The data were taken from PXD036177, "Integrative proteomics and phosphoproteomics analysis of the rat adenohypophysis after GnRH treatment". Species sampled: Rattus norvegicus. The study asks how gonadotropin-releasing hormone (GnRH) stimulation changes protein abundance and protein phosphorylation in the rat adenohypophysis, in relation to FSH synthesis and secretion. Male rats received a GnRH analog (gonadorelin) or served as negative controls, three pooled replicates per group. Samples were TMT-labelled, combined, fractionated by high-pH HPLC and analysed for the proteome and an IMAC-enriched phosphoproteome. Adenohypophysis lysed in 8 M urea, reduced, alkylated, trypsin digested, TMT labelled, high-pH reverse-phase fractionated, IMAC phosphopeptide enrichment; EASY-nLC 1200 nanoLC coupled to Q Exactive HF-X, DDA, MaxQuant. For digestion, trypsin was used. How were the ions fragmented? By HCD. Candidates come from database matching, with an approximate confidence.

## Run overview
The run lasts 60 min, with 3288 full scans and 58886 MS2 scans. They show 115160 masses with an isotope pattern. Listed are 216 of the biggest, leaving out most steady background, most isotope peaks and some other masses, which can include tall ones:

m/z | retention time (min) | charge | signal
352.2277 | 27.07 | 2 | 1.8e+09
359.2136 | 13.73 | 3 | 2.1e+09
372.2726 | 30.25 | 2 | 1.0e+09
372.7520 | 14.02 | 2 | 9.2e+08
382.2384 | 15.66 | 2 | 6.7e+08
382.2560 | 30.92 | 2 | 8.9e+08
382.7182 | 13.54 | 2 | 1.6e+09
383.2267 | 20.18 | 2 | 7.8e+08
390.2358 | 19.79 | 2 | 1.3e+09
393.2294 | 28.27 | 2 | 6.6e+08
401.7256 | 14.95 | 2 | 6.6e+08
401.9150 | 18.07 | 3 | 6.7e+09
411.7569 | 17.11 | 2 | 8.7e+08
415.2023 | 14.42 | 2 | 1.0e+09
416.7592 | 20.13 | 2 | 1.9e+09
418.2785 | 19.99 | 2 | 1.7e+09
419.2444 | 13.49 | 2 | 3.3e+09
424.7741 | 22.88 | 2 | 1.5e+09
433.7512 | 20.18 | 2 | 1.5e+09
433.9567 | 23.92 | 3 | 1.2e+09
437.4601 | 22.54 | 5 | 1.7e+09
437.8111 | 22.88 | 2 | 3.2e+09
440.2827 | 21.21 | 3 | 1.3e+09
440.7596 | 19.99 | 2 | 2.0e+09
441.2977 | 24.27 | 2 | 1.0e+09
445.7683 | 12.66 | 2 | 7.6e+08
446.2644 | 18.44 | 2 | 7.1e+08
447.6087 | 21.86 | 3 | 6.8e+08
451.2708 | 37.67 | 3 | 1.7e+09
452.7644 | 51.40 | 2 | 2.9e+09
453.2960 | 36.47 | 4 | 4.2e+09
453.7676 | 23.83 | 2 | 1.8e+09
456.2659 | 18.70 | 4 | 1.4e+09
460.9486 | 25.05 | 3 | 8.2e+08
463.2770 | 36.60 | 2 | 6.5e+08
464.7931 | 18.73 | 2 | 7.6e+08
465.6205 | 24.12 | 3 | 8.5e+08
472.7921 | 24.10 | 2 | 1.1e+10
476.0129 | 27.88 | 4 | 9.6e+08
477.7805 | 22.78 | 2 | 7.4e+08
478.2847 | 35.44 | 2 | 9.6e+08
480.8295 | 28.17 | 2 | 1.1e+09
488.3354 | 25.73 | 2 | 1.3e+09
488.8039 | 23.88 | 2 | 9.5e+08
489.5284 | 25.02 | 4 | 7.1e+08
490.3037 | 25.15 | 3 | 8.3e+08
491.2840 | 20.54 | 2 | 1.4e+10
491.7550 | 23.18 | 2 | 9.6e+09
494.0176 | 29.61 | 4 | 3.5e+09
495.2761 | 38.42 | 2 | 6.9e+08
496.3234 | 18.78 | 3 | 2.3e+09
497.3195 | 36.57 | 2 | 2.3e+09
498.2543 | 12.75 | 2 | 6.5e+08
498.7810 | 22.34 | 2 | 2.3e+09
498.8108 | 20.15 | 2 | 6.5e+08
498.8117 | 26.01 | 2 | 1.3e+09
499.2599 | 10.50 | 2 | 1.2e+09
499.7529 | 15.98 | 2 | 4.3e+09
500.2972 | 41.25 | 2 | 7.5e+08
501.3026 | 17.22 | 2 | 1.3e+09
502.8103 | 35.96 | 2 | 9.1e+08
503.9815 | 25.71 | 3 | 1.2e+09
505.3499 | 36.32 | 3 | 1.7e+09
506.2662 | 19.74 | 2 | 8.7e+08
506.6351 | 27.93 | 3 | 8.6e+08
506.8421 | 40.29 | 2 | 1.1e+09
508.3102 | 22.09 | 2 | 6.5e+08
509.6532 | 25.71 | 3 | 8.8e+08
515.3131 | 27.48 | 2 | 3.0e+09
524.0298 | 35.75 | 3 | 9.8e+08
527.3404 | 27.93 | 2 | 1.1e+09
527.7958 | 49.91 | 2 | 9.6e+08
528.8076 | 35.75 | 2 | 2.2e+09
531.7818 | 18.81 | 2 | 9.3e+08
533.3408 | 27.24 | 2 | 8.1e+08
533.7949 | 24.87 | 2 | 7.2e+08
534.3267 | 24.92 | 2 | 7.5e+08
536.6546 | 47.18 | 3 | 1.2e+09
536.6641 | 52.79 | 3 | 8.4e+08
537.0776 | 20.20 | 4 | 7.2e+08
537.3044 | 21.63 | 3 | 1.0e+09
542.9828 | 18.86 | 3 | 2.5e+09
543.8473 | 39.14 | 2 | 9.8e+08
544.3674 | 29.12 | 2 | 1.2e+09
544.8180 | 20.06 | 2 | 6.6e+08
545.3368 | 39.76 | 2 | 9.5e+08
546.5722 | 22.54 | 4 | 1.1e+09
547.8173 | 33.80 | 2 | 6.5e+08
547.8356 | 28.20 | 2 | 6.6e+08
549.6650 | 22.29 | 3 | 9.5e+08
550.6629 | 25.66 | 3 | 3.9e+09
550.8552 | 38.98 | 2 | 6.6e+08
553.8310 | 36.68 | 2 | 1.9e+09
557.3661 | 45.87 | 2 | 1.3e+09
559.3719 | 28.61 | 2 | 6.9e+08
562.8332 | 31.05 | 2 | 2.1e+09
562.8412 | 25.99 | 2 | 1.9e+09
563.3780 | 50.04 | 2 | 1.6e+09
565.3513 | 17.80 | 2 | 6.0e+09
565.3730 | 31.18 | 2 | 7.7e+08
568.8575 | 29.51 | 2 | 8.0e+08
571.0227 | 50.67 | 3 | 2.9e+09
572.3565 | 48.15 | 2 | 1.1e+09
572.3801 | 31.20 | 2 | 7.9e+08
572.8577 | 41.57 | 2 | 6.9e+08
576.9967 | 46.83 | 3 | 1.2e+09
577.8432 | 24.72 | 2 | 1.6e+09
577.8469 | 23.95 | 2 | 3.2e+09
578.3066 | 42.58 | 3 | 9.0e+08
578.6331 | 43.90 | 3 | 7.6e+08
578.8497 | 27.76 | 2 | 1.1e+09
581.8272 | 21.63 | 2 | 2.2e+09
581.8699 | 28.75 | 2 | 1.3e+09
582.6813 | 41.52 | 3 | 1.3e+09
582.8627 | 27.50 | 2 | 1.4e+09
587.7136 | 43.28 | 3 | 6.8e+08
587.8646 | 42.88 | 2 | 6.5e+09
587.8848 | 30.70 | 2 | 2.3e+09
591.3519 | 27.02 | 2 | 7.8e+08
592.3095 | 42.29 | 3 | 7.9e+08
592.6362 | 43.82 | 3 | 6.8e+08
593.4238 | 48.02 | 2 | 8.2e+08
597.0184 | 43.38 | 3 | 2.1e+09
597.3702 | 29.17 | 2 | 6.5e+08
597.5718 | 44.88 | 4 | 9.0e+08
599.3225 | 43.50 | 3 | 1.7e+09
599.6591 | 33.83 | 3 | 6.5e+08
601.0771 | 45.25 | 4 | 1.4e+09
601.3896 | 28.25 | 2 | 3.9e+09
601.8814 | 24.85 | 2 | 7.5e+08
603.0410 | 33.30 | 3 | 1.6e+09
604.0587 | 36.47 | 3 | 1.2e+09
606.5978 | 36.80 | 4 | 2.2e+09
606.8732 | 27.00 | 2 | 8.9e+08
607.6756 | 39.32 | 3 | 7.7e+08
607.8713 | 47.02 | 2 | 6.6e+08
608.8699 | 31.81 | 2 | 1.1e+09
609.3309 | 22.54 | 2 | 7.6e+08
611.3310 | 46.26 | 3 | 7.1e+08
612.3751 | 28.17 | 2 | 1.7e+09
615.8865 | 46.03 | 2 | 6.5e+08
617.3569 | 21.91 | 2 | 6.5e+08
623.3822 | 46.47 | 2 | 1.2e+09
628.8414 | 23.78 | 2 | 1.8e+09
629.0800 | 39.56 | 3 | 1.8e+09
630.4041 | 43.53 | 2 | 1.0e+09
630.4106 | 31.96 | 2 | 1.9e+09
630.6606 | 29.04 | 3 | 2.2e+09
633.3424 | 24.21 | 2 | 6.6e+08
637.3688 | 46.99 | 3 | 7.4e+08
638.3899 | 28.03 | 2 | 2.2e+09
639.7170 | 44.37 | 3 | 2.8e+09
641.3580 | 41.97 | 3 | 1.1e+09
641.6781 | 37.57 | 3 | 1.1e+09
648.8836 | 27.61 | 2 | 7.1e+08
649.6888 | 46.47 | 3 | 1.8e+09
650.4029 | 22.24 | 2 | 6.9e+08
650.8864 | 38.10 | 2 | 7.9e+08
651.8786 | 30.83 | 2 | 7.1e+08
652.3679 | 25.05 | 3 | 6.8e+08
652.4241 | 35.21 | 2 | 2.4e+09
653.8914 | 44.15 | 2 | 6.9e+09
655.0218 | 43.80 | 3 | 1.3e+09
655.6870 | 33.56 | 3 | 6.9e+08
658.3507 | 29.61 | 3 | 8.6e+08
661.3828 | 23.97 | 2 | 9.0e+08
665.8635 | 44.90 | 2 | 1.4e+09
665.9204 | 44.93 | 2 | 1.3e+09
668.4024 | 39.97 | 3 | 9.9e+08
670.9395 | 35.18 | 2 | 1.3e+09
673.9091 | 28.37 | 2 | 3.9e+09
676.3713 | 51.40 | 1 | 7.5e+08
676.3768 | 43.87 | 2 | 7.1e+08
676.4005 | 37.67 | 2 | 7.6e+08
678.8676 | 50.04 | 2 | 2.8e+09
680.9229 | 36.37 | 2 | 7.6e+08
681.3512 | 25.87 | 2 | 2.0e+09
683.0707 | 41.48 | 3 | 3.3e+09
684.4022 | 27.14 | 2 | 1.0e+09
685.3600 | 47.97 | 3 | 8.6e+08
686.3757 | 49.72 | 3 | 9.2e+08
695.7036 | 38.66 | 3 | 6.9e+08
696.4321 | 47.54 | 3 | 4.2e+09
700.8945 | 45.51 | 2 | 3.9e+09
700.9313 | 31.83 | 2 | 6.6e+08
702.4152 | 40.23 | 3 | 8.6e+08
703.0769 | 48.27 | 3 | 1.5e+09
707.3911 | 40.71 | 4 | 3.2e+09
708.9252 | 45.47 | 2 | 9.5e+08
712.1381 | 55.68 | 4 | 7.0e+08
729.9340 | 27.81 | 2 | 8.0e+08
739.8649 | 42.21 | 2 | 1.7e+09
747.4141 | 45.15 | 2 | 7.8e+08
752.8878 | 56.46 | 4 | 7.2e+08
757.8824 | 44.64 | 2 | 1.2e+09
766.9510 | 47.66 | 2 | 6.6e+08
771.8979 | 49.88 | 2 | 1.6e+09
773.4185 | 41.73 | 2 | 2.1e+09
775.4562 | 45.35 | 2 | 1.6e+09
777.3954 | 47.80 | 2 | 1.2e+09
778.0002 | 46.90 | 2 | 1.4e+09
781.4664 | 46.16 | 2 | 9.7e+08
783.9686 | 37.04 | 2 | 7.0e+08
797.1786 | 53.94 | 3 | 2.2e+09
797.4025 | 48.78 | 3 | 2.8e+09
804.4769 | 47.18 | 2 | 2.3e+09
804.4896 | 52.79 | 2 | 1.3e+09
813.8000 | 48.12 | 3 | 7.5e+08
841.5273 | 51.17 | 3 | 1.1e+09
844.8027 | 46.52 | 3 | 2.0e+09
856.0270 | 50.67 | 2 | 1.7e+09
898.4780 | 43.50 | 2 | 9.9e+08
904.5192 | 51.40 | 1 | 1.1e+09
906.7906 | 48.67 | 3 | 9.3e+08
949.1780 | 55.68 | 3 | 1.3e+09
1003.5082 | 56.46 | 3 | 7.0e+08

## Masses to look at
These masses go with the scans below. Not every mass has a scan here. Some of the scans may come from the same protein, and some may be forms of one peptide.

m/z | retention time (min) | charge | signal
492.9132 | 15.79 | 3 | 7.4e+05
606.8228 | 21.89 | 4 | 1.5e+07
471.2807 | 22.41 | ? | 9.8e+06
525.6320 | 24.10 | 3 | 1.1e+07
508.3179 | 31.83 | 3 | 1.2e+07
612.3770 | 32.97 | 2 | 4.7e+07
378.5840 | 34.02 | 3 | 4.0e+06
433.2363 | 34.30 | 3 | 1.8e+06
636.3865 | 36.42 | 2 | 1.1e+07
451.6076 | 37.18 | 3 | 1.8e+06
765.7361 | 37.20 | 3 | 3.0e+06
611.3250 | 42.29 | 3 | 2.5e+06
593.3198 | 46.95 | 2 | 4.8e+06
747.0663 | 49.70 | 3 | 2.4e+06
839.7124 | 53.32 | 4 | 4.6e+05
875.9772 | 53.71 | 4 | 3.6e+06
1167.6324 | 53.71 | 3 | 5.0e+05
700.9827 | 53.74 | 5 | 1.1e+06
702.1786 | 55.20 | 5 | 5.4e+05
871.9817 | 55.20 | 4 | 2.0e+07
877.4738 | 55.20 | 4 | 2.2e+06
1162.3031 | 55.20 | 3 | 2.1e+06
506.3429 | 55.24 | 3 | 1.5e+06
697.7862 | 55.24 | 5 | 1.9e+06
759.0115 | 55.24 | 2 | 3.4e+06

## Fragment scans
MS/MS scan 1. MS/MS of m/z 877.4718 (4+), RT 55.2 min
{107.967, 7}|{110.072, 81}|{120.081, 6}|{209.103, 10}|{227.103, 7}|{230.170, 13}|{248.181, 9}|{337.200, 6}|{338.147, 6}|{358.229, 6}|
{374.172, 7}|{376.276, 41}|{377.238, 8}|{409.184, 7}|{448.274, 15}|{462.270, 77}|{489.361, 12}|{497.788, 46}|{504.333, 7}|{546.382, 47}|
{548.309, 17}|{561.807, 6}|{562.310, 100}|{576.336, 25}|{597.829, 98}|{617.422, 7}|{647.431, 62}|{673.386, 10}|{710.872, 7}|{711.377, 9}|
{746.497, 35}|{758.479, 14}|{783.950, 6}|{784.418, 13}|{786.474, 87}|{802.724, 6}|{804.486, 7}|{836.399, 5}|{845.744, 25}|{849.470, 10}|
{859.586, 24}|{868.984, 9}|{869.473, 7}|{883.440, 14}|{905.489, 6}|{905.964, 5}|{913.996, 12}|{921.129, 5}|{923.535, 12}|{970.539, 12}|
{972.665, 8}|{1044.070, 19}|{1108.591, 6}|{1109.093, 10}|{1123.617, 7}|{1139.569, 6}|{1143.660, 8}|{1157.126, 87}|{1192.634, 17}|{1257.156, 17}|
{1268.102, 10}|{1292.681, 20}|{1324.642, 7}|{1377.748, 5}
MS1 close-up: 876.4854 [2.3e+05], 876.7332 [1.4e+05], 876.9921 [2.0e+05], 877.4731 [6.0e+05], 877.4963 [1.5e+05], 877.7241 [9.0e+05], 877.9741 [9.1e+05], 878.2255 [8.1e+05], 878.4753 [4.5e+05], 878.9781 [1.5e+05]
Annotated peaks: 376.276 y1, 489.361 y2, 546.382 y3, 647.431 y4, 746.497 y5, 859.586 y6, 972.665 y7, 783.950 y12^2, 849.470 y13^2, 913.996 y14^2, 970.539 y15^2, 1044.070 y16^2, 1108.591 y17^2, 1157.126 y18^2, 1192.634 y19^2, 1257.156 y20^2, 1292.681 y21^2, 358.229 b1, 576.336 b3, 673.386 b4, 786.474 b5, 923.535 b6, 462.270 b6^2, 497.788 b7^2, 1123.617 b8, 562.310 b8^2, 597.829 b9^2, 710.872 b11^2, 784.418 b12^2, 1139.569 b18^2, 1268.102 b20^2, 1324.642 b21^2, 758.479 a5, 209.103 internal HA, 227.103 internal PE, 338.147 internal HAE, 374.172 internal PEF, 409.184 internal HAEA, 110.072 H immonium, 120.081 F immonium, 230.170 intact tag, 711.377 b11^2 isotope, 1109.093 y17^2 isotope
Candidate: (tmt)-QFAPIHAEAPEFIEMSVEQEILVTGIK(tmt) with a sodium ion in place of a proton (+21.982 Da) (unlocalised)
Confidence: good

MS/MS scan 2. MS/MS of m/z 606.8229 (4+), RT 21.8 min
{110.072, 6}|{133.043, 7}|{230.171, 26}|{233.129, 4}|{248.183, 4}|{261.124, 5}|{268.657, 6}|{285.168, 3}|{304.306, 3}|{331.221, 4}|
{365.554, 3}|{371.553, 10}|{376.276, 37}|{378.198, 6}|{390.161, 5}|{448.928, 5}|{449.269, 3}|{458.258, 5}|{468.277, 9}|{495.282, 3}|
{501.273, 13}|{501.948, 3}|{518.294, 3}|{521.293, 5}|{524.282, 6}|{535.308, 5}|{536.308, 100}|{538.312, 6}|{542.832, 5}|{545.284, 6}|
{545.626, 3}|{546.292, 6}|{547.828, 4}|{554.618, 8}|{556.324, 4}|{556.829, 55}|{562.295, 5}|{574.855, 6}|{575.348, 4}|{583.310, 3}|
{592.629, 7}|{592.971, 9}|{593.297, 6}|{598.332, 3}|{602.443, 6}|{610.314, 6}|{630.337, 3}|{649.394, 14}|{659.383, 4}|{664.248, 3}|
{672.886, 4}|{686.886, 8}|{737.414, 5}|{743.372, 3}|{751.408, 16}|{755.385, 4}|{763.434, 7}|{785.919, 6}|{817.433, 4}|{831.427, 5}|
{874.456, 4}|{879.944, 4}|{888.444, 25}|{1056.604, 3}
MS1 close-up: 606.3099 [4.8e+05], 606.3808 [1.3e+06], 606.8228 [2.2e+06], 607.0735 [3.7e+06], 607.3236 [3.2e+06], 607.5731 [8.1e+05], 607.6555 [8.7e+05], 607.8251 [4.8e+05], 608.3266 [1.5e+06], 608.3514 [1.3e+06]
Annotated peaks: 376.276 y1, 536.308 y2, 268.657 y2^2, 649.394 y3, 763.434 y4, 331.221 b1, 468.277 b2, 285.168 b3^2, 755.385 b5, 378.198 b5^2, 556.829 b6^2, 371.553 b6^3, 686.886 b8^2, 458.258 b8^3, 751.408 b9^2, 501.273 b9^3, 831.427 b10^2, 554.618 b10^3, 888.444 b11^2, 592.629 b11^3, 518.294 y2-18, 547.828 b6-18^2, 233.129 internal PY-28, 261.124 internal PY, 110.072 H immonium, 133.043 C(cam) immonium, 230.171 intact tag
Candidate: (tmt)-THTGEK(tmt)PYEC(cam)NIC(cam)K(tmt)
Confidence: firm

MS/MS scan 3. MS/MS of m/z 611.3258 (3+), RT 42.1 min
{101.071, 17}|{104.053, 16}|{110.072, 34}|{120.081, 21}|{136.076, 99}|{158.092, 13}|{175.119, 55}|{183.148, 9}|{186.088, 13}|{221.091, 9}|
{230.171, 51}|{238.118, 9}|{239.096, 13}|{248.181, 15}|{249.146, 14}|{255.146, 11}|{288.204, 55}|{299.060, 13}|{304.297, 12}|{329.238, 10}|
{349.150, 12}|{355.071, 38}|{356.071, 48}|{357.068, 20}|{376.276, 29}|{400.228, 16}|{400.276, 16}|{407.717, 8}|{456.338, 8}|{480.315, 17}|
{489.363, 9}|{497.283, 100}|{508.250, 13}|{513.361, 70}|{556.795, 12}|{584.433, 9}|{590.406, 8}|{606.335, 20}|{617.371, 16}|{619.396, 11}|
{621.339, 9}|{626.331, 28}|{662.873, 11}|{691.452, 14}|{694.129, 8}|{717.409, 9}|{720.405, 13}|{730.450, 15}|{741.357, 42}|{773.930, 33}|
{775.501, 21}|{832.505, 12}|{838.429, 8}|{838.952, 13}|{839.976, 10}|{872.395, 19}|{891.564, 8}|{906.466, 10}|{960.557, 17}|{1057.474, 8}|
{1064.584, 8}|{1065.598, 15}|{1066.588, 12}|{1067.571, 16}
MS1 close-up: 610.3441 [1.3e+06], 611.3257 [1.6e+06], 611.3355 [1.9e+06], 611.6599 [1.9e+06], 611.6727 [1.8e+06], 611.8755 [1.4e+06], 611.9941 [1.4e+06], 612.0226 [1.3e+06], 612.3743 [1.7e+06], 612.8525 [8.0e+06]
Annotated peaks: 175.119 y1, 400.228 y4, 497.283 y5, 249.146 y5^2, 626.331 y6, 741.357 y7, 872.395 y8, 1057.474 y10, 329.238 b1, 400.276 b2, 513.361 b3, 775.501 b5, 832.505 b6, 158.092 y1-17, 186.088 internal GQ, 221.091 internal YG, 349.150 internal YGQ, 101.071 Q immonium, 104.053 M immonium, 136.076 Y immonium, 230.171 intact tag
Candidate: (tmt)-VALVYGQMN(deam)EPPGAR
Confidence: firm

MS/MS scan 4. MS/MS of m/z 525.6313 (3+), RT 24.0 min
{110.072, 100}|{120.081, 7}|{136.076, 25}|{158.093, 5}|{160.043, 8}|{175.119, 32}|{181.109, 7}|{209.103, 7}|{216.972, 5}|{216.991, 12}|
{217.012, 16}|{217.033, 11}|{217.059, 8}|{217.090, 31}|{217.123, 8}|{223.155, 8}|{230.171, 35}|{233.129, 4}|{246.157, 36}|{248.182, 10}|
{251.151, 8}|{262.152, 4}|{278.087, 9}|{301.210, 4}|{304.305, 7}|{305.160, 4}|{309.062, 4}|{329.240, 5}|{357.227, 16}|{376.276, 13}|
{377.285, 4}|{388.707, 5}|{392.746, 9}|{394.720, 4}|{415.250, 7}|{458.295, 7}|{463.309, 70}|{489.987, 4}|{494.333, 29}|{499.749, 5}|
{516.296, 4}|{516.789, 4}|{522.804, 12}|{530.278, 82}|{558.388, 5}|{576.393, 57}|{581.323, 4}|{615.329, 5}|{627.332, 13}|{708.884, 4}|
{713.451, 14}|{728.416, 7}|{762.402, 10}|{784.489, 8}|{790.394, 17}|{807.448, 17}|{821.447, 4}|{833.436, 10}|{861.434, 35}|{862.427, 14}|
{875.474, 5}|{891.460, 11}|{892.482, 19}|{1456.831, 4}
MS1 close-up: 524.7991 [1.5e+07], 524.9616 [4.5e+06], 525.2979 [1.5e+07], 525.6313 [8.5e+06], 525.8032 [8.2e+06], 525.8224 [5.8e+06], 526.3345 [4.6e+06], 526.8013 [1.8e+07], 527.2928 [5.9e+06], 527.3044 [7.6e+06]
Annotated peaks: 376.276 y1, 463.309 y2, 576.393 y3, 713.451 y4, 357.227 y4^2, 784.489 y5, 392.746 y5^2, 522.804 y7^2, 301.210 b1, 415.250 b2, 530.278 b3, 627.332 b4, 790.394 b5, 861.434 b6, 499.749 b7^2, 223.155 y2-18^2, 558.388 y3-18, 762.402 a5, 833.436 a6, 181.109 internal AH-28, 209.103 internal AH, 251.151 internal HL, 110.072 H immonium, 136.076 Y immonium, 230.171 intact tag
Candidate: (tmt)-ANDPYAHLSK(tmt) as its M+1 isotope
Confidence: firm

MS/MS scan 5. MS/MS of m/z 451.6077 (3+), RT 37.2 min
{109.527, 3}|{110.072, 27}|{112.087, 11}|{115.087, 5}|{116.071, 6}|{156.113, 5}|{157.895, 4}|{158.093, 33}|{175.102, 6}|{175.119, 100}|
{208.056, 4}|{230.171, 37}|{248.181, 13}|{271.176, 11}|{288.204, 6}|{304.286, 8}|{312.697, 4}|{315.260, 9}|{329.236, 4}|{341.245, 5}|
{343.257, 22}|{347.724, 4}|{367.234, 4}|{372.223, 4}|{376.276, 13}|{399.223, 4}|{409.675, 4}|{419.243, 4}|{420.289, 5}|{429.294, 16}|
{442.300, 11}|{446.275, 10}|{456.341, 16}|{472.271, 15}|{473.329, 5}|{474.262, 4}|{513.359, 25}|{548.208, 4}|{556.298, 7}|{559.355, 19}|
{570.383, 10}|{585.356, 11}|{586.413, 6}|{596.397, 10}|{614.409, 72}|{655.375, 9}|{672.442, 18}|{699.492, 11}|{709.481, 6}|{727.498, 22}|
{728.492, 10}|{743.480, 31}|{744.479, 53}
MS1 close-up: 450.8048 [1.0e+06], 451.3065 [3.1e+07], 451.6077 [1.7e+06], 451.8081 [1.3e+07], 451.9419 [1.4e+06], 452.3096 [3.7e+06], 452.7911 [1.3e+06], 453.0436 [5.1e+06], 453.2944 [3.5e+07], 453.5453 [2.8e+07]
Annotated peaks: 175.119 y1, 288.204 y2, 419.243 y3, 556.298 y4, 655.375 y5, 472.271 b2, 585.356 b3, 158.093 y1-17, 271.176 y2-17, 110.072 H immonium, 112.087 R-17 immonium, 230.171 intact tag
Candidate: (tmt)-NQLIVHMLR
Confidence: good

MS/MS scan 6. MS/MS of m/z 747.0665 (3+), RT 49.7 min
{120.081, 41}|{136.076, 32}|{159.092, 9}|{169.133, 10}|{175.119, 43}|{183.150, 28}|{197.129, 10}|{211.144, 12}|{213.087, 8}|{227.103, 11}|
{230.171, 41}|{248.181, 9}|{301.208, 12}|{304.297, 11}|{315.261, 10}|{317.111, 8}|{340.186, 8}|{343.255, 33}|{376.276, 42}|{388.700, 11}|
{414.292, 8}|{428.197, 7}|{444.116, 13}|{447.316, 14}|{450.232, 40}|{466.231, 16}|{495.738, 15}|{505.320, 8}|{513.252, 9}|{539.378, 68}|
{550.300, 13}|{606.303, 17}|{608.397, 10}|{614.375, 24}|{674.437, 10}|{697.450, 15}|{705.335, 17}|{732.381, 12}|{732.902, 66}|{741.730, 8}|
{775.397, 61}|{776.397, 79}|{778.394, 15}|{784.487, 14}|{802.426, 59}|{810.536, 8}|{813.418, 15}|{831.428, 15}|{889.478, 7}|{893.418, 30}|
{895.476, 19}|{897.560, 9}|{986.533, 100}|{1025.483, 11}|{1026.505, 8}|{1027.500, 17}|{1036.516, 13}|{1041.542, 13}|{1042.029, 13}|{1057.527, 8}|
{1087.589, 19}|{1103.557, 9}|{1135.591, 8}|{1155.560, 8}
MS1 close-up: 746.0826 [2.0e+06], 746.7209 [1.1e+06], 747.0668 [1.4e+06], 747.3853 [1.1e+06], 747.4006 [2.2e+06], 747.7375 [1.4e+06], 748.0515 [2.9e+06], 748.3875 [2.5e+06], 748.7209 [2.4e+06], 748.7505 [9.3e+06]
Annotated peaks: 175.119 y1, 450.232 y4, 775.397 y7, 813.418 y15^2, 301.208 b1, 414.292 b2, 614.375 b4, 784.487 b6, 897.560 b7, 136.076 Y immonium, 230.171 intact tag
Candidate: (tmt)-AIAELGIYPAVDPLDSTSR plus a sodium ion in place of a proton (+21.982 Da), site not determined
Confidence: tentative

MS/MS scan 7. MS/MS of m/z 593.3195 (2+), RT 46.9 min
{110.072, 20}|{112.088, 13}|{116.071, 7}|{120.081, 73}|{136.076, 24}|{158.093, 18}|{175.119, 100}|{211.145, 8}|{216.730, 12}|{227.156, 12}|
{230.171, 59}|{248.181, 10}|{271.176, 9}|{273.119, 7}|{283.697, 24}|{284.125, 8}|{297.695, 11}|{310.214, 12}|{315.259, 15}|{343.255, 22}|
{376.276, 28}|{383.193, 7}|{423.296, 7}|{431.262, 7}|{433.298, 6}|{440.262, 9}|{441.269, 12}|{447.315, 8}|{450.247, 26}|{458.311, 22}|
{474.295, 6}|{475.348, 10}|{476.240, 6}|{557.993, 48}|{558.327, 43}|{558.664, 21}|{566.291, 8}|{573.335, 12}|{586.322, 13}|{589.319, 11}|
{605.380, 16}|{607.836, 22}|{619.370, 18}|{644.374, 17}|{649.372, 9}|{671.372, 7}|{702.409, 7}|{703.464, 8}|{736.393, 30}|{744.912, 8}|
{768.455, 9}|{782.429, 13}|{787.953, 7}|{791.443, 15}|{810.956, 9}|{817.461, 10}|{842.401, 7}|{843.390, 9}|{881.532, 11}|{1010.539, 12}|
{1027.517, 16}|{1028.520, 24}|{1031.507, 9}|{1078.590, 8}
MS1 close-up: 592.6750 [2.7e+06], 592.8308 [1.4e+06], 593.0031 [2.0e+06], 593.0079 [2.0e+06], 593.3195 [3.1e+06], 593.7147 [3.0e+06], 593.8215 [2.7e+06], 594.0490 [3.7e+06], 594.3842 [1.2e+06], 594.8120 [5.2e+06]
Annotated peaks: 175.119 y1, 450.247 y3, 843.390 y6, 343.255 b1, 474.295 b2, 736.393 b4, 158.093 y1-17, 315.259 a1, 112.088 R-17 immonium, 120.081 F immonium, 230.171 intact tag
Candidate: (tmt)-LMFDFQR
Confidence: good
Probably co-isolated: (tmt)-IFEYLDR, 2+, precursor 592.83. Ions: 566.291 y4, 619.370 b3, 782.429 b4, 842.401 y6, 1010.539 b6

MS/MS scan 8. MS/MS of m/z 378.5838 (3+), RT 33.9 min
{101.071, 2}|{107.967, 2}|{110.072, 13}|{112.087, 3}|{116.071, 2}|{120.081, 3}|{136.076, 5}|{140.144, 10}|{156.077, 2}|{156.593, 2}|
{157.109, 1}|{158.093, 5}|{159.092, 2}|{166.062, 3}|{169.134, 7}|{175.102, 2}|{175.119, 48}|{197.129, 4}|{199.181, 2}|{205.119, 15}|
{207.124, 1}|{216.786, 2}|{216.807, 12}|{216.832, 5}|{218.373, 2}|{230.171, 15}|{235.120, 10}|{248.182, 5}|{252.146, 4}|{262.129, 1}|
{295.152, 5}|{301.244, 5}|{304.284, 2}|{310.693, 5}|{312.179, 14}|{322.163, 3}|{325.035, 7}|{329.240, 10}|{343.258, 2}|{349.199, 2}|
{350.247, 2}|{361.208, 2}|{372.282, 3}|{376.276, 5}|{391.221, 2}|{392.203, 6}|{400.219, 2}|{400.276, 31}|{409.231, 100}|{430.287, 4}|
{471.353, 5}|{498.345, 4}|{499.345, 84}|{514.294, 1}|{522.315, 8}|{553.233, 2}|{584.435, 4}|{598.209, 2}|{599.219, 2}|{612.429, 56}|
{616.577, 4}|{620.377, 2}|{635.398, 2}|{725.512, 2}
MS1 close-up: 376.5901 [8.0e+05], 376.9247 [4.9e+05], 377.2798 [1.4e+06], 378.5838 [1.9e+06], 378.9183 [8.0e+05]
Annotated peaks: 175.119 y1, 312.179 y2, 156.593 y2^2, 409.231 y3, 205.119 y3^2, 522.315 y4, 635.398 y5, 329.240 b1, 400.276 b2, 499.345 b3, 612.429 b4, 725.512 b5, 157.109 y1-18, 158.093 y1-17, 295.152 y2-17, 391.221 y3-18, 392.203 y3-17, 301.244 a1, 372.282 a2, 471.353 a3, 584.435 a4, 207.124 internal PH-28, 235.120 internal PH, 110.072 H immonium, 112.087 R-17 immonium, 230.171 intact tag
Candidate: (tmt)-VAVLIPHR
Confidence: firm

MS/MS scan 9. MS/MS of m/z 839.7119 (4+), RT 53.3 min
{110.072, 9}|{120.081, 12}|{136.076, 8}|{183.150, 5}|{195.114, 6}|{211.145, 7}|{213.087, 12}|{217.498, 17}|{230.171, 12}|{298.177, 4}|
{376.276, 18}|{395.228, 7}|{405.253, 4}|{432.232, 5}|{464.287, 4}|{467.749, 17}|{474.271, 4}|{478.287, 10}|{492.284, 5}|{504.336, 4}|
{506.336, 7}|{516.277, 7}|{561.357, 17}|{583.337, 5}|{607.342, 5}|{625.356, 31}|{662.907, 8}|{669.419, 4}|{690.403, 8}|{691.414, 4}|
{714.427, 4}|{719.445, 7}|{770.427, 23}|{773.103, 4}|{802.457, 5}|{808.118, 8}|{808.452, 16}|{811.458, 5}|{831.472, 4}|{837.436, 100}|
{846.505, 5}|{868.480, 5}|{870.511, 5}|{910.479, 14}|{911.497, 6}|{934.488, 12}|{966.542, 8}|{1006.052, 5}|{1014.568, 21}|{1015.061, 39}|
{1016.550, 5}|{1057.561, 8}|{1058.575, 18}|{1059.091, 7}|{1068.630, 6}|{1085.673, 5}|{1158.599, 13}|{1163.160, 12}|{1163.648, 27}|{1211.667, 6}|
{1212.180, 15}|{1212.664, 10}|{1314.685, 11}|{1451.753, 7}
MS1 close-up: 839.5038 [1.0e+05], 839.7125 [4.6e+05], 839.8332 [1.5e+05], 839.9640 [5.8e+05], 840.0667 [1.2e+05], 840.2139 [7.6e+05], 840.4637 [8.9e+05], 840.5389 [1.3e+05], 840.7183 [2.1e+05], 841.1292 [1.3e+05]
Annotated peaks: 376.276 y1, 504.336 y2, 561.357 y3, 690.403 y4, 910.479 y6, 1057.561 y7, 1158.599 y8, 1314.685 y10, 1451.753 y11, 1014.568 y17^2, 1211.667 y21^2, 808.118 y21^3, 478.287 b2, 625.356 b3, 837.436 b5, 934.488 b6, 1006.052 y17-17^2, 607.342 b3-18, 183.150 internal PL-28, 195.114 internal PP, 211.145 internal PL, 213.087 internal PD, 298.177 internal PLS, 395.228 internal PPLS, 405.253 internal PPPL, 464.287 internal PPVLG, 492.284 internal PPPLS, 110.072 H immonium, 120.081 F immonium, 136.076 Y immonium, 230.171 intact tag, 808.452 y21^3 isotope, 1015.061 y17^2 isotope, 1212.180 y21^2 isotope
Candidate: (tmt)-FTFPDPPPLSPPVLGLHGVTFGYEGQK(tmt)
Confidence: firm

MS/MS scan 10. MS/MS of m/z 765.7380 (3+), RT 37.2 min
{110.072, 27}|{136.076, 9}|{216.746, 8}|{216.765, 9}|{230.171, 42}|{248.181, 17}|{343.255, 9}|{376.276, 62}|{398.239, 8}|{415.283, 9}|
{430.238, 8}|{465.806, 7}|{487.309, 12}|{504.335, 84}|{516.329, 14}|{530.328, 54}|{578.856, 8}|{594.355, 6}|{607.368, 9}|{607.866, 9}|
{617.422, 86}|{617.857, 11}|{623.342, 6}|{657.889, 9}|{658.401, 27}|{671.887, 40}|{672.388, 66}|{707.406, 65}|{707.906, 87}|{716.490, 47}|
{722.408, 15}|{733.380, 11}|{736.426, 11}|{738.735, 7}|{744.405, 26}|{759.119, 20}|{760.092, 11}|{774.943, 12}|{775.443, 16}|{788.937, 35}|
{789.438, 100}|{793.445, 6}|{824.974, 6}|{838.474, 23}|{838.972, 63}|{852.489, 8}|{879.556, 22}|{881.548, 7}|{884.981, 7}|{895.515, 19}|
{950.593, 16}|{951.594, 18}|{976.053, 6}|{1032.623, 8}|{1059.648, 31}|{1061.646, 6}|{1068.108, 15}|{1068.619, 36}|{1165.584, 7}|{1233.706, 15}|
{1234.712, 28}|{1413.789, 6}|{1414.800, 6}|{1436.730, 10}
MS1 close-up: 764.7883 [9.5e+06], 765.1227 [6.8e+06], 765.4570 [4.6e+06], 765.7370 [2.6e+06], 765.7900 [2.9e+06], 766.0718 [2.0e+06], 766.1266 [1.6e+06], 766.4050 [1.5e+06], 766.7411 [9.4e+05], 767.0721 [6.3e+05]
Annotated peaks: 376.276 y1, 594.355 y3, 722.408 y5, 430.238 y6^2, 623.342 b3, 736.426 b4, 793.445 b5, 1165.584 b8, 1436.730 b11, 398.239 y6-64^2, 852.489 y7-64, 775.443 b5-18, 744.405 prec-64^3, 110.072 H immonium, 136.076 Y immonium, 230.171 intact tag
Candidate: (tmt)-VMYLGNEETLGHGAAM(ox)K(tmt)
Confidence: good
Probably co-isolated: (tmt)-LK(tmt)ETEPGEAYVIQK(tmt), 3+, precursor 764.79. Ions: 504.335 y2, 617.422 y3, 716.490 y4, 879.556 y5, 950.593 y6, 1059.648 b5, 1233.706 y9

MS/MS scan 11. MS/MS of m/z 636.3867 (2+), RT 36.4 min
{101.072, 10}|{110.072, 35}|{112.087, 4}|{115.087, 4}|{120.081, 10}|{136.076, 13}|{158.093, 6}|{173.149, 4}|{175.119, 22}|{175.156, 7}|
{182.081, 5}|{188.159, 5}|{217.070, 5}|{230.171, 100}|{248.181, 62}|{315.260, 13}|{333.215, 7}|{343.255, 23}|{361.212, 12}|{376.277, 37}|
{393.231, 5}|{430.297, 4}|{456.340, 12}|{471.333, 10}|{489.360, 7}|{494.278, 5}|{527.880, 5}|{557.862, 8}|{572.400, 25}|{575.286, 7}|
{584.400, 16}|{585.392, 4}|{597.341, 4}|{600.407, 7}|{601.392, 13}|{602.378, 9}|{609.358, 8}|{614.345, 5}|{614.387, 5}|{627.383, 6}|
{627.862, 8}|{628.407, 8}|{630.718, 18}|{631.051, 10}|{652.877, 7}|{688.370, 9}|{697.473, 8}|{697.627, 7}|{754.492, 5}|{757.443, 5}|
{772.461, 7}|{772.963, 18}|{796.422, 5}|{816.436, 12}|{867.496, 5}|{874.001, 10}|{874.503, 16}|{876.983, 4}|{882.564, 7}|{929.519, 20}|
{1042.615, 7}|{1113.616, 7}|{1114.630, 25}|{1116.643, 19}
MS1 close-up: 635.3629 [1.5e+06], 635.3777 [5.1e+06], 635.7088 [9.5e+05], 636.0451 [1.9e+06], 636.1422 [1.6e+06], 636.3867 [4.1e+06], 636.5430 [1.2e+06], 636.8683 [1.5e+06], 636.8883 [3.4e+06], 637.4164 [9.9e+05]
Annotated peaks: 175.119 y1, 575.286 y5, 688.370 y6, 816.436 y7, 929.519 y8, 343.255 b1, 456.340 b2, 584.400 b3, 882.564 b6, 158.093 y1-17, 315.260 a1, 627.383 prec-18^2, 101.072 Q immonium, 112.087 R-17 immonium, 230.171 intact tag
Candidate: (tmt)-LLQLGQQSR
Confidence: firm

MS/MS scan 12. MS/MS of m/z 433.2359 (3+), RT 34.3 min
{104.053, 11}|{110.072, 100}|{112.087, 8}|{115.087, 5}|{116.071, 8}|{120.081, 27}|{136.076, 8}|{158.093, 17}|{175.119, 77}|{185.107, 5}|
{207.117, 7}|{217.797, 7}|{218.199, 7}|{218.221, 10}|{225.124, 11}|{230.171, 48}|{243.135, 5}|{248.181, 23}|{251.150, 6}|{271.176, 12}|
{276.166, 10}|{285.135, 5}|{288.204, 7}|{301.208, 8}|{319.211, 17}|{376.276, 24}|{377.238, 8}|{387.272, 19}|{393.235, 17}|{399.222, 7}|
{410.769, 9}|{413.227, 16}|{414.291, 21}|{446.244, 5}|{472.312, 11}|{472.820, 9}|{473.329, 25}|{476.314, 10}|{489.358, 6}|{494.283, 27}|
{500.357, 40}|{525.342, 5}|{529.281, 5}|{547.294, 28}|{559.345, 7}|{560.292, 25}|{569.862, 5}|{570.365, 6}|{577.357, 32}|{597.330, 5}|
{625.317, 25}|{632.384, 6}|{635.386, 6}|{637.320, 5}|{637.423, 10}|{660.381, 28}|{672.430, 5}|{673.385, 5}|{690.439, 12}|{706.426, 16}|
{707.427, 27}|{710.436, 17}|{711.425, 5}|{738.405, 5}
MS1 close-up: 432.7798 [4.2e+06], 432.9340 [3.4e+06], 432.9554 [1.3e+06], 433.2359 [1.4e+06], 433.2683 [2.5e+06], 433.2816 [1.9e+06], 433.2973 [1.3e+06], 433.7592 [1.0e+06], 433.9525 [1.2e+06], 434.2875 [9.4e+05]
Annotated peaks: 175.119 y1, 276.166 y2, 413.227 y3, 207.117 y3^2, 560.292 y4, 673.385 y5, 393.235 b1, 494.283 b2, 625.317 b3, 738.405 b4, 158.093 y1-17, 597.330 a3, 104.053 M immonium, 110.072 H immonium, 112.087 R-17 immonium, 120.081 F immonium, 136.076 Y immonium, 230.171 intact tag
Candidate: (tmt)-YTMIFHTR
Confidence: firm

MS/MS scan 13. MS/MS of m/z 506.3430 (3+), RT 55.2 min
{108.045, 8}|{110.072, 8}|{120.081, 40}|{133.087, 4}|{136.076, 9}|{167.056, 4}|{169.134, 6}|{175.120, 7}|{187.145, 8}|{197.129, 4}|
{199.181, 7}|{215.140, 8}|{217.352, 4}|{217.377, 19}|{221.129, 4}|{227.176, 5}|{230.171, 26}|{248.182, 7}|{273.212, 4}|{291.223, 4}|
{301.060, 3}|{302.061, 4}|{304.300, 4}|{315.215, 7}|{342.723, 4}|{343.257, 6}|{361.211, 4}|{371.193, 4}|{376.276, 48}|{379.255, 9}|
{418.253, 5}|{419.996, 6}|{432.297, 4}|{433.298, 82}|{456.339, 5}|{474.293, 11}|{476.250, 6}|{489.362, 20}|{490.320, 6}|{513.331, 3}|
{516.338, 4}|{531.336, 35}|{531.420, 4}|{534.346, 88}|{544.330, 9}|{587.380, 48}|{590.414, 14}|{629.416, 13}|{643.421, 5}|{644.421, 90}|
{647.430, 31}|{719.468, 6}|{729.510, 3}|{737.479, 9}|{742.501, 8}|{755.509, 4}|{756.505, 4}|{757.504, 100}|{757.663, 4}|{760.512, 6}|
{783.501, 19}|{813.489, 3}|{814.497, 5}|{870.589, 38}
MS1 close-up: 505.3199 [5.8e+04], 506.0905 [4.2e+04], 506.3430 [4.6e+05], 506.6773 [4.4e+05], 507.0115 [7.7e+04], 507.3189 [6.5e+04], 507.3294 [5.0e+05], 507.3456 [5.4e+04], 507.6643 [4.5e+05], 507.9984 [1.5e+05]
Annotated peaks: 376.276 y1, 433.298 y2, 534.346 y3, 647.430 y4, 760.512 y5, 418.253 b2, 531.336 b3, 644.421 b4, 757.504 b5, 870.589 b6, 516.338 y3-18, 629.416 y4-18, 315.215 y4-18^2, 742.501 y5-18, 729.510 a5, 187.145 internal TL-28, 197.129 internal TL-18, 199.181 internal LL-28, 215.140 internal TL, 227.176 internal LL, 230.171 intact tag
Candidate: (tmt)-STLLLLLTGK(tmt)
Confidence: firm
Probably co-isolated: (tmt)-MLLPVFTLK(tmt), 3+, precursor 507.33. Ions: 474.293 b2, 489.362 y2, 587.380 b3, 590.414 y3, 737.479 y4, 783.501 b5

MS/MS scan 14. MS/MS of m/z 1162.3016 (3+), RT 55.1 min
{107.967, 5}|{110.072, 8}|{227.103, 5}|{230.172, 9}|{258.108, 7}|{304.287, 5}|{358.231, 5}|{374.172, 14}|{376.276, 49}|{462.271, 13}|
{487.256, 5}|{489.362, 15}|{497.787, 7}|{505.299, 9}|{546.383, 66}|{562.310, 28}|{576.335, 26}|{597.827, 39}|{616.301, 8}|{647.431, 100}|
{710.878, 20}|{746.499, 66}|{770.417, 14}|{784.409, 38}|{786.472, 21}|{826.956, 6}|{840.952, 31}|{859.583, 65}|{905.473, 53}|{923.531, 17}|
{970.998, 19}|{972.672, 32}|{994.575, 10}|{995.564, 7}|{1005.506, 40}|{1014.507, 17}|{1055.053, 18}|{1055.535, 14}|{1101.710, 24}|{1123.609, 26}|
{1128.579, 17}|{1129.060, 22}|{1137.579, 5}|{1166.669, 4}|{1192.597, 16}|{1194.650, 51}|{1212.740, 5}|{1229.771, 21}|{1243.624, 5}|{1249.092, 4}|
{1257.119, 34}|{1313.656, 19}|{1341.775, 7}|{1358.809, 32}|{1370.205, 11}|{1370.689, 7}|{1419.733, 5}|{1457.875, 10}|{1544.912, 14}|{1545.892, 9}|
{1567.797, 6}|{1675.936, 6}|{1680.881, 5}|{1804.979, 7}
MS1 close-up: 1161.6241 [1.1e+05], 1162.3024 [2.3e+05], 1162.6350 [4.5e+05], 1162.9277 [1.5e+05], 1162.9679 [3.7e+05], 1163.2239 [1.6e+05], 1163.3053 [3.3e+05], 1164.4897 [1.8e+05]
Against scan 1, this peptide measures about 21.98 Da lighter. Shared peaks include that scan's b12^2, y1, y2, y3, y4, y5, y6 and y7. Shifted by that mass, divided by the ion's charge: that scan's b18^2 to 1128.579, b20^2 to 1257.119, b21^2 to 1313.656.
Annotated peaks: 376.276 y1, 489.362 y2, 546.383 y3, 647.431 y4, 746.499 y5, 859.583 y6, 972.672 y7, 1101.710 y8, 1229.771 y9, 1358.809 y10, 1457.875 y11, 1544.912 y12, 1675.936 y13, 1804.979 y14, 358.231 b1, 505.299 b2, 576.335 b3, 786.472 b5, 923.531 b6, 462.271 b6^2, 994.575 b7, 497.787 b7^2, 1123.609 b8, 562.310 b8^2, 1194.650 b9, 597.827 b9^2, 710.878 b11^2, 1567.797 b12, 784.409 b12^2, 1680.881 b13, 840.952 b13^2, 905.473 b14^2, 970.998 b15^2, 1014.507 b16^2, 1128.579 b18^2, 1192.597 b19^2, 1257.119 b20^2, 1313.656 b21^2, 1370.205 b22^2, 1419.733 b23^2, 1212.740 y9-17, 1341.775 y10-17, 1005.506 b16-18^2, 1055.053 b17-18^2, 1055.535 b17-17^2, 227.103 internal PE, 258.108 internal EQ, 374.172 internal PEF, 487.256 internal PEFI, 616.301 internal PEFIE, 110.072 H immonium, 230.172 intact tag
Candidate: (tmt)-QFAPIHAEAPEFIEMSVEQEILVTGIK(tmt)
Confidence: firm

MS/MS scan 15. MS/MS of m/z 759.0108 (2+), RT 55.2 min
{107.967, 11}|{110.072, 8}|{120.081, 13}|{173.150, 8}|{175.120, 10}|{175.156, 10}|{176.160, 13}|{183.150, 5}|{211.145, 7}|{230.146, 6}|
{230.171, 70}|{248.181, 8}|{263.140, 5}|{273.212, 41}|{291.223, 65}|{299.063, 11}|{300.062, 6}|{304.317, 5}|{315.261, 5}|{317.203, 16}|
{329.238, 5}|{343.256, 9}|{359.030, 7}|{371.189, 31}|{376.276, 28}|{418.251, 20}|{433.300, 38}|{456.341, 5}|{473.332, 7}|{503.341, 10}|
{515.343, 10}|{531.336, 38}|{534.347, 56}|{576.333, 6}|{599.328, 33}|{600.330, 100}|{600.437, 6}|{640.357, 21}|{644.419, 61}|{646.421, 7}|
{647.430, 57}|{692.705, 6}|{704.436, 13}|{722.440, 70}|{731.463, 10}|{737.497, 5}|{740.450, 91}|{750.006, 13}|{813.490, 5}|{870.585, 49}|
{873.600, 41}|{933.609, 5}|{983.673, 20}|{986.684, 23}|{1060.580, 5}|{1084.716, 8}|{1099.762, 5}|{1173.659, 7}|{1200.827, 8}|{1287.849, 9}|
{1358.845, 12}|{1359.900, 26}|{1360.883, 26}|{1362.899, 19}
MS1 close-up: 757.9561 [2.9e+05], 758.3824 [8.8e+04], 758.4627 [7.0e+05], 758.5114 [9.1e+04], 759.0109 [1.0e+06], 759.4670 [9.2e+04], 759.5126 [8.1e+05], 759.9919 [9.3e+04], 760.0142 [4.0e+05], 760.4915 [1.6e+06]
Same neutral mass as scan 13, in a different charge state and at about the same time. Shared peaks include that scan's b2, b3, b4, b6, y1, y2, y3 and y4.
Annotated peaks: 376.276 y1, 433.300 y2, 534.347 y3, 647.430 y4, 873.600 y6, 986.684 y7, 1099.762 y8, 1200.827 y9, 317.203 b1, 418.251 b2, 531.336 b3, 644.419 b4, 870.585 b6, 983.673 b7, 1084.716 b8, 503.341 a3, 750.006 prec-18^2, 230.171 intact tag
Candidate: (tmt)-STLLLLLTGK(tmt)
Confidence: firm

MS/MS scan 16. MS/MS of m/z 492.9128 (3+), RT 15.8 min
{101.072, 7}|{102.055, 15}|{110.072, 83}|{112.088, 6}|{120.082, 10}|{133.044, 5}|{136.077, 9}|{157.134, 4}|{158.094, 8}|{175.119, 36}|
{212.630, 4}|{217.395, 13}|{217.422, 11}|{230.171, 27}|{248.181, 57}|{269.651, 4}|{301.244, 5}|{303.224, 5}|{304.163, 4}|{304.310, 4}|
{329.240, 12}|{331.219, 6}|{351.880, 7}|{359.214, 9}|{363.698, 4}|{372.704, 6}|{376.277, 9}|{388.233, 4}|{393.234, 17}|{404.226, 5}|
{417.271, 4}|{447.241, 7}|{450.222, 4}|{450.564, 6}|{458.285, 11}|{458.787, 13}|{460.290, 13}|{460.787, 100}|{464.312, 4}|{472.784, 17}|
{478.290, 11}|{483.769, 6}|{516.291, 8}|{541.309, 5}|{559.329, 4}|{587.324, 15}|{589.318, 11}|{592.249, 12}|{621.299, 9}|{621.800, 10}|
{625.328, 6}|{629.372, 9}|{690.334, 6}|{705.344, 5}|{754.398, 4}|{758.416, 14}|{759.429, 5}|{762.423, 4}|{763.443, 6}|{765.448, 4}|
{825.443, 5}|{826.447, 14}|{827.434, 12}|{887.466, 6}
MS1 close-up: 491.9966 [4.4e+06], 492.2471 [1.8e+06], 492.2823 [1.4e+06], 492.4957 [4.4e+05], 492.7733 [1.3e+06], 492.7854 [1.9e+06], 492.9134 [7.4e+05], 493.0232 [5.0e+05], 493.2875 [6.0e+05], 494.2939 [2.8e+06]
Annotated peaks: 175.119 y1, 592.249 y4, 212.630 b2^2, 269.651 b4^2, 625.328 b5, 158.094 y1-17, 304.163 b5-18^2, 101.072 Q immonium, 102.055 E immonium, 110.072 H immonium, 112.088 R-17 immonium, 120.082 F immonium, 133.044 C(cam) immonium, 230.171 intact tag
Candidate: (tmt)-GHGGSFIQEC(cam)R
Confidence: firm

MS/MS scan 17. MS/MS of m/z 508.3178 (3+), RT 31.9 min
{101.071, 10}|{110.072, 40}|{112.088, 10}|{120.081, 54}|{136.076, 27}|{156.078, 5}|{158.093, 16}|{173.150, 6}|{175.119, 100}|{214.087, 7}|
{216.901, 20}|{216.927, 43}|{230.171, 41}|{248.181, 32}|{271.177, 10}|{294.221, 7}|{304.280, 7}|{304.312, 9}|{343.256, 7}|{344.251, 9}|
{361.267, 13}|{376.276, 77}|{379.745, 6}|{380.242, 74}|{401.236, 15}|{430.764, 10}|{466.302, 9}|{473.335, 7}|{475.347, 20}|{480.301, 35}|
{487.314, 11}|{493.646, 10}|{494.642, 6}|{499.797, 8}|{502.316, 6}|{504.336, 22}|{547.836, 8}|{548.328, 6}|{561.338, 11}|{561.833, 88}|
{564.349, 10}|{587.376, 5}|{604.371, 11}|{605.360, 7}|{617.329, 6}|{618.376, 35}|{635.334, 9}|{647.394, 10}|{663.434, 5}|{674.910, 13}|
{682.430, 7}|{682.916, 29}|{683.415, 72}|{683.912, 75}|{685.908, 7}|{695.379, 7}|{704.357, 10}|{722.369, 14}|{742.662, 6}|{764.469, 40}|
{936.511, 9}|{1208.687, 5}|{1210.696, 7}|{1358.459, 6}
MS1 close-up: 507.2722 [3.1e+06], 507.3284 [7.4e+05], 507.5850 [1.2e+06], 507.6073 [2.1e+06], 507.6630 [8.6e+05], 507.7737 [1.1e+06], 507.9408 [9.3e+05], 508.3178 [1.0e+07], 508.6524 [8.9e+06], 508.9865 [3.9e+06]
Annotated peaks: 175.119 y1, 564.349 y4, 764.469 y6, 936.511 y8, 294.221 b1^2, 380.242 b3^2, 430.764 b4^2, 480.301 b5^2, 561.833 b6^2, 618.376 b7^2, 674.910 b8^2, 158.093 y1-17, 271.177 y2-17, 502.316 prec-18^3, 112.088 R-17 immonium, 136.076 Y immonium, 230.171 intact tag
Candidate: (tmt)-K(tmt)GDTVYILR
Confidence: firm

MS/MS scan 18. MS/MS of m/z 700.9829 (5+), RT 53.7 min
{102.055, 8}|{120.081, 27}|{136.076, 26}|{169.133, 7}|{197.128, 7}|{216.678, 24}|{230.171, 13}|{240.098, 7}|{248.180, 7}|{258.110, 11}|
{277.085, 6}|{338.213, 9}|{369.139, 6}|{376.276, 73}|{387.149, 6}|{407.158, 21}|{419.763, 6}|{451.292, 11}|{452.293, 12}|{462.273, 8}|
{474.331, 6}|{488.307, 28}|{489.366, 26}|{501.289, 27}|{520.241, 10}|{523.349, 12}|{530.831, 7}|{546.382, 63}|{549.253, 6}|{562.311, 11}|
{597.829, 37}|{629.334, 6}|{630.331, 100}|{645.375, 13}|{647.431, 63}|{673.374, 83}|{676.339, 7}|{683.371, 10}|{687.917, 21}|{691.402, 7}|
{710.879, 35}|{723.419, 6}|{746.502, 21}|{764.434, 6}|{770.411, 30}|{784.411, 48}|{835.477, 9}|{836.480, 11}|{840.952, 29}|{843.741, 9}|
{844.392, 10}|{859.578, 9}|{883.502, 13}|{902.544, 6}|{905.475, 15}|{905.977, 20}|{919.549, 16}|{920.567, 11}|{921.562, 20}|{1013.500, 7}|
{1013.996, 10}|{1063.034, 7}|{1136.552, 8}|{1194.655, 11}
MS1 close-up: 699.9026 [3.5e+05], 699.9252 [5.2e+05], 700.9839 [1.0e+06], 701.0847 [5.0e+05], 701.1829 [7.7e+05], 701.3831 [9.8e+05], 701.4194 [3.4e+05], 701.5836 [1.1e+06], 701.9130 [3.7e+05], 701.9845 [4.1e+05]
Compared with scan 14, the neutral mass is about 16.00 Da heavier. The peaks in common include that scan's b13^2, b14^2, y1, y2, y3, y4, y5 and y6. Shifted by that mass, divided by the ion's charge: that scan's b18^2 to 1136.552.
Annotated peaks: 376.276 y1, 489.366 y2, 546.382 y3, 647.431 y4, 746.502 y5, 859.578 y6, 462.273 b6^2, 562.311 b8^2, 1194.655 b9, 597.829 b9^2, 710.879 b11^2, 784.411 b12^2, 840.952 b13^2, 905.475 b14^2, 1136.552 b18^2, 1013.500 b16-18^2, 1013.996 b16-17^2, 1063.034 b17-18^2, 240.098 internal EQ-18, 258.110 internal EQ, 277.085 internal EM(ox), 369.139 internal EQE-18, 387.149 internal EQE, 102.055 E immonium, 120.081 F immonium, 230.171 intact tag, 905.977 b14^2 isotope
Candidate: (tmt)-QFAPIHAEAPEFIEM(ox)SVEQEILVTGIK(tmt)
Confidence: firm

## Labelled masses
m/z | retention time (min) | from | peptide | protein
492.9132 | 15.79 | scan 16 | (tmt)-GHGGSFIQEC(cam)R | Prickle2
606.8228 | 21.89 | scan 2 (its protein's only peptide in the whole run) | (tmt)-THTGEK(tmt)PYEC(cam)NIC(cam)K(tmt) | Zbtb7a (rests on one peptide)
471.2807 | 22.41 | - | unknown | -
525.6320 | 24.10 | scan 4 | (tmt)-ANDPYAHLSK(tmt) as its M+1 isotope | Abcf1
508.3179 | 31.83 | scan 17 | (tmt)-K(tmt)GDTVYILR | Sorbs2
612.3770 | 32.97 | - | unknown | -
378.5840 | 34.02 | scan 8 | (tmt)-VAVLIPHR | B4galt4
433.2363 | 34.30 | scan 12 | (tmt)-YTMIFHTR | B4galt4
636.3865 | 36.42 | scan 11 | (tmt)-LLQLGQQSR | Pkp3
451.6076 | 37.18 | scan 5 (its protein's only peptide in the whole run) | (tmt)-NQLIVHMLR | Zdhhc13 (rests on one peptide)
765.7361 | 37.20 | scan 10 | (tmt)-VMYLGNEETLGHGAAM(ox)K(tmt) | B4galt4
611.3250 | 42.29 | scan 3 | (tmt)-VALVYGQMN(deam)EPPGAR | Atp5f1b
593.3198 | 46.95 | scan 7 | (tmt)-LMFDFQR | Prickle2
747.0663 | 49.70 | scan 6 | (tmt)-AIAELGIYPAVDPLDSTSR with a sodium ion in place of a proton (+21.982 Da); the site is not settled (only a guess) | Atp5f1b, if the peptide is right
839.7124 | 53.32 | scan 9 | (tmt)-FTFPDPPPLSPPVLGLHGVTFGYEGQK(tmt) | Abcf1
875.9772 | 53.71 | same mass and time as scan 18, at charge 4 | (tmt)-QFAPIHAEAPEFIEM(ox)SVEQEILVTGIK(tmt) | Atp5f1b
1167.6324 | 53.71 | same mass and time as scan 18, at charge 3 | (tmt)-QFAPIHAEAPEFIEM(ox)SVEQEILVTGIK(tmt) | Atp5f1b
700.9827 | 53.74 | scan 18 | (tmt)-QFAPIHAEAPEFIEM(ox)SVEQEILVTGIK(tmt) | Atp5f1b
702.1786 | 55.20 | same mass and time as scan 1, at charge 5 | (tmt)-QFAPIHAEAPEFIEMSVEQEILVTGIK(tmt) and a sodium ion in place of a proton (+21.982 Da), position not fixed by the fragments | Atp5f1b
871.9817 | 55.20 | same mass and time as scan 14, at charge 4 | (tmt)-QFAPIHAEAPEFIEMSVEQEILVTGIK(tmt) | Atp5f1b
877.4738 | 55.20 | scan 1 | (tmt)-QFAPIHAEAPEFIEMSVEQEILVTGIK(tmt) with a sodium ion in place of a proton (+21.982 Da); the site is not settled | Atp5f1b
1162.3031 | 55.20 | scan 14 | (tmt)-QFAPIHAEAPEFIEMSVEQEILVTGIK(tmt) | Atp5f1b
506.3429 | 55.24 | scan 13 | (tmt)-STLLLLLTGK(tmt) | Abcf1
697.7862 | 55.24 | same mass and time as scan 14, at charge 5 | (tmt)-QFAPIHAEAPEFIEMSVEQEILVTGIK(tmt) | Atp5f1b
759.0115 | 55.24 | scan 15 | (tmt)-STLLLLLTGK(tmt) | Abcf1

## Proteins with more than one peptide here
- Scans 1, 3, 14 and 18: 2 peptides of ATP synthase F(1) complex catalytic subunit beta, mitochondrial (Atp5f1b, P10719). These scans cover residues 162-188 and 265-279 of its 529 residues. Scan 6 may belong here too.
- Scans 4, 9, 13 and 15: 3 peptides of ATP-binding cassette sub-family F member 1 (Abcf1, Q6MG08). These scans cover residues 240-249, 606-632 and 659-668 of its 839 residues.
- Scans 7 and 16: 2 peptides of Prickle planar cell polarity protein 2 (Prickle2, A0ABK0LLG8). These scans cover residues 16-22 and 459-469 of its 847 residues.
- Scans 8, 10 and 12: 3 peptides of Beta-1,4-galactosyltransferase 4 (B4galt4, Q66HH1). These scans cover residues 54-70, 124-131 and 284-291 of its 344 residues.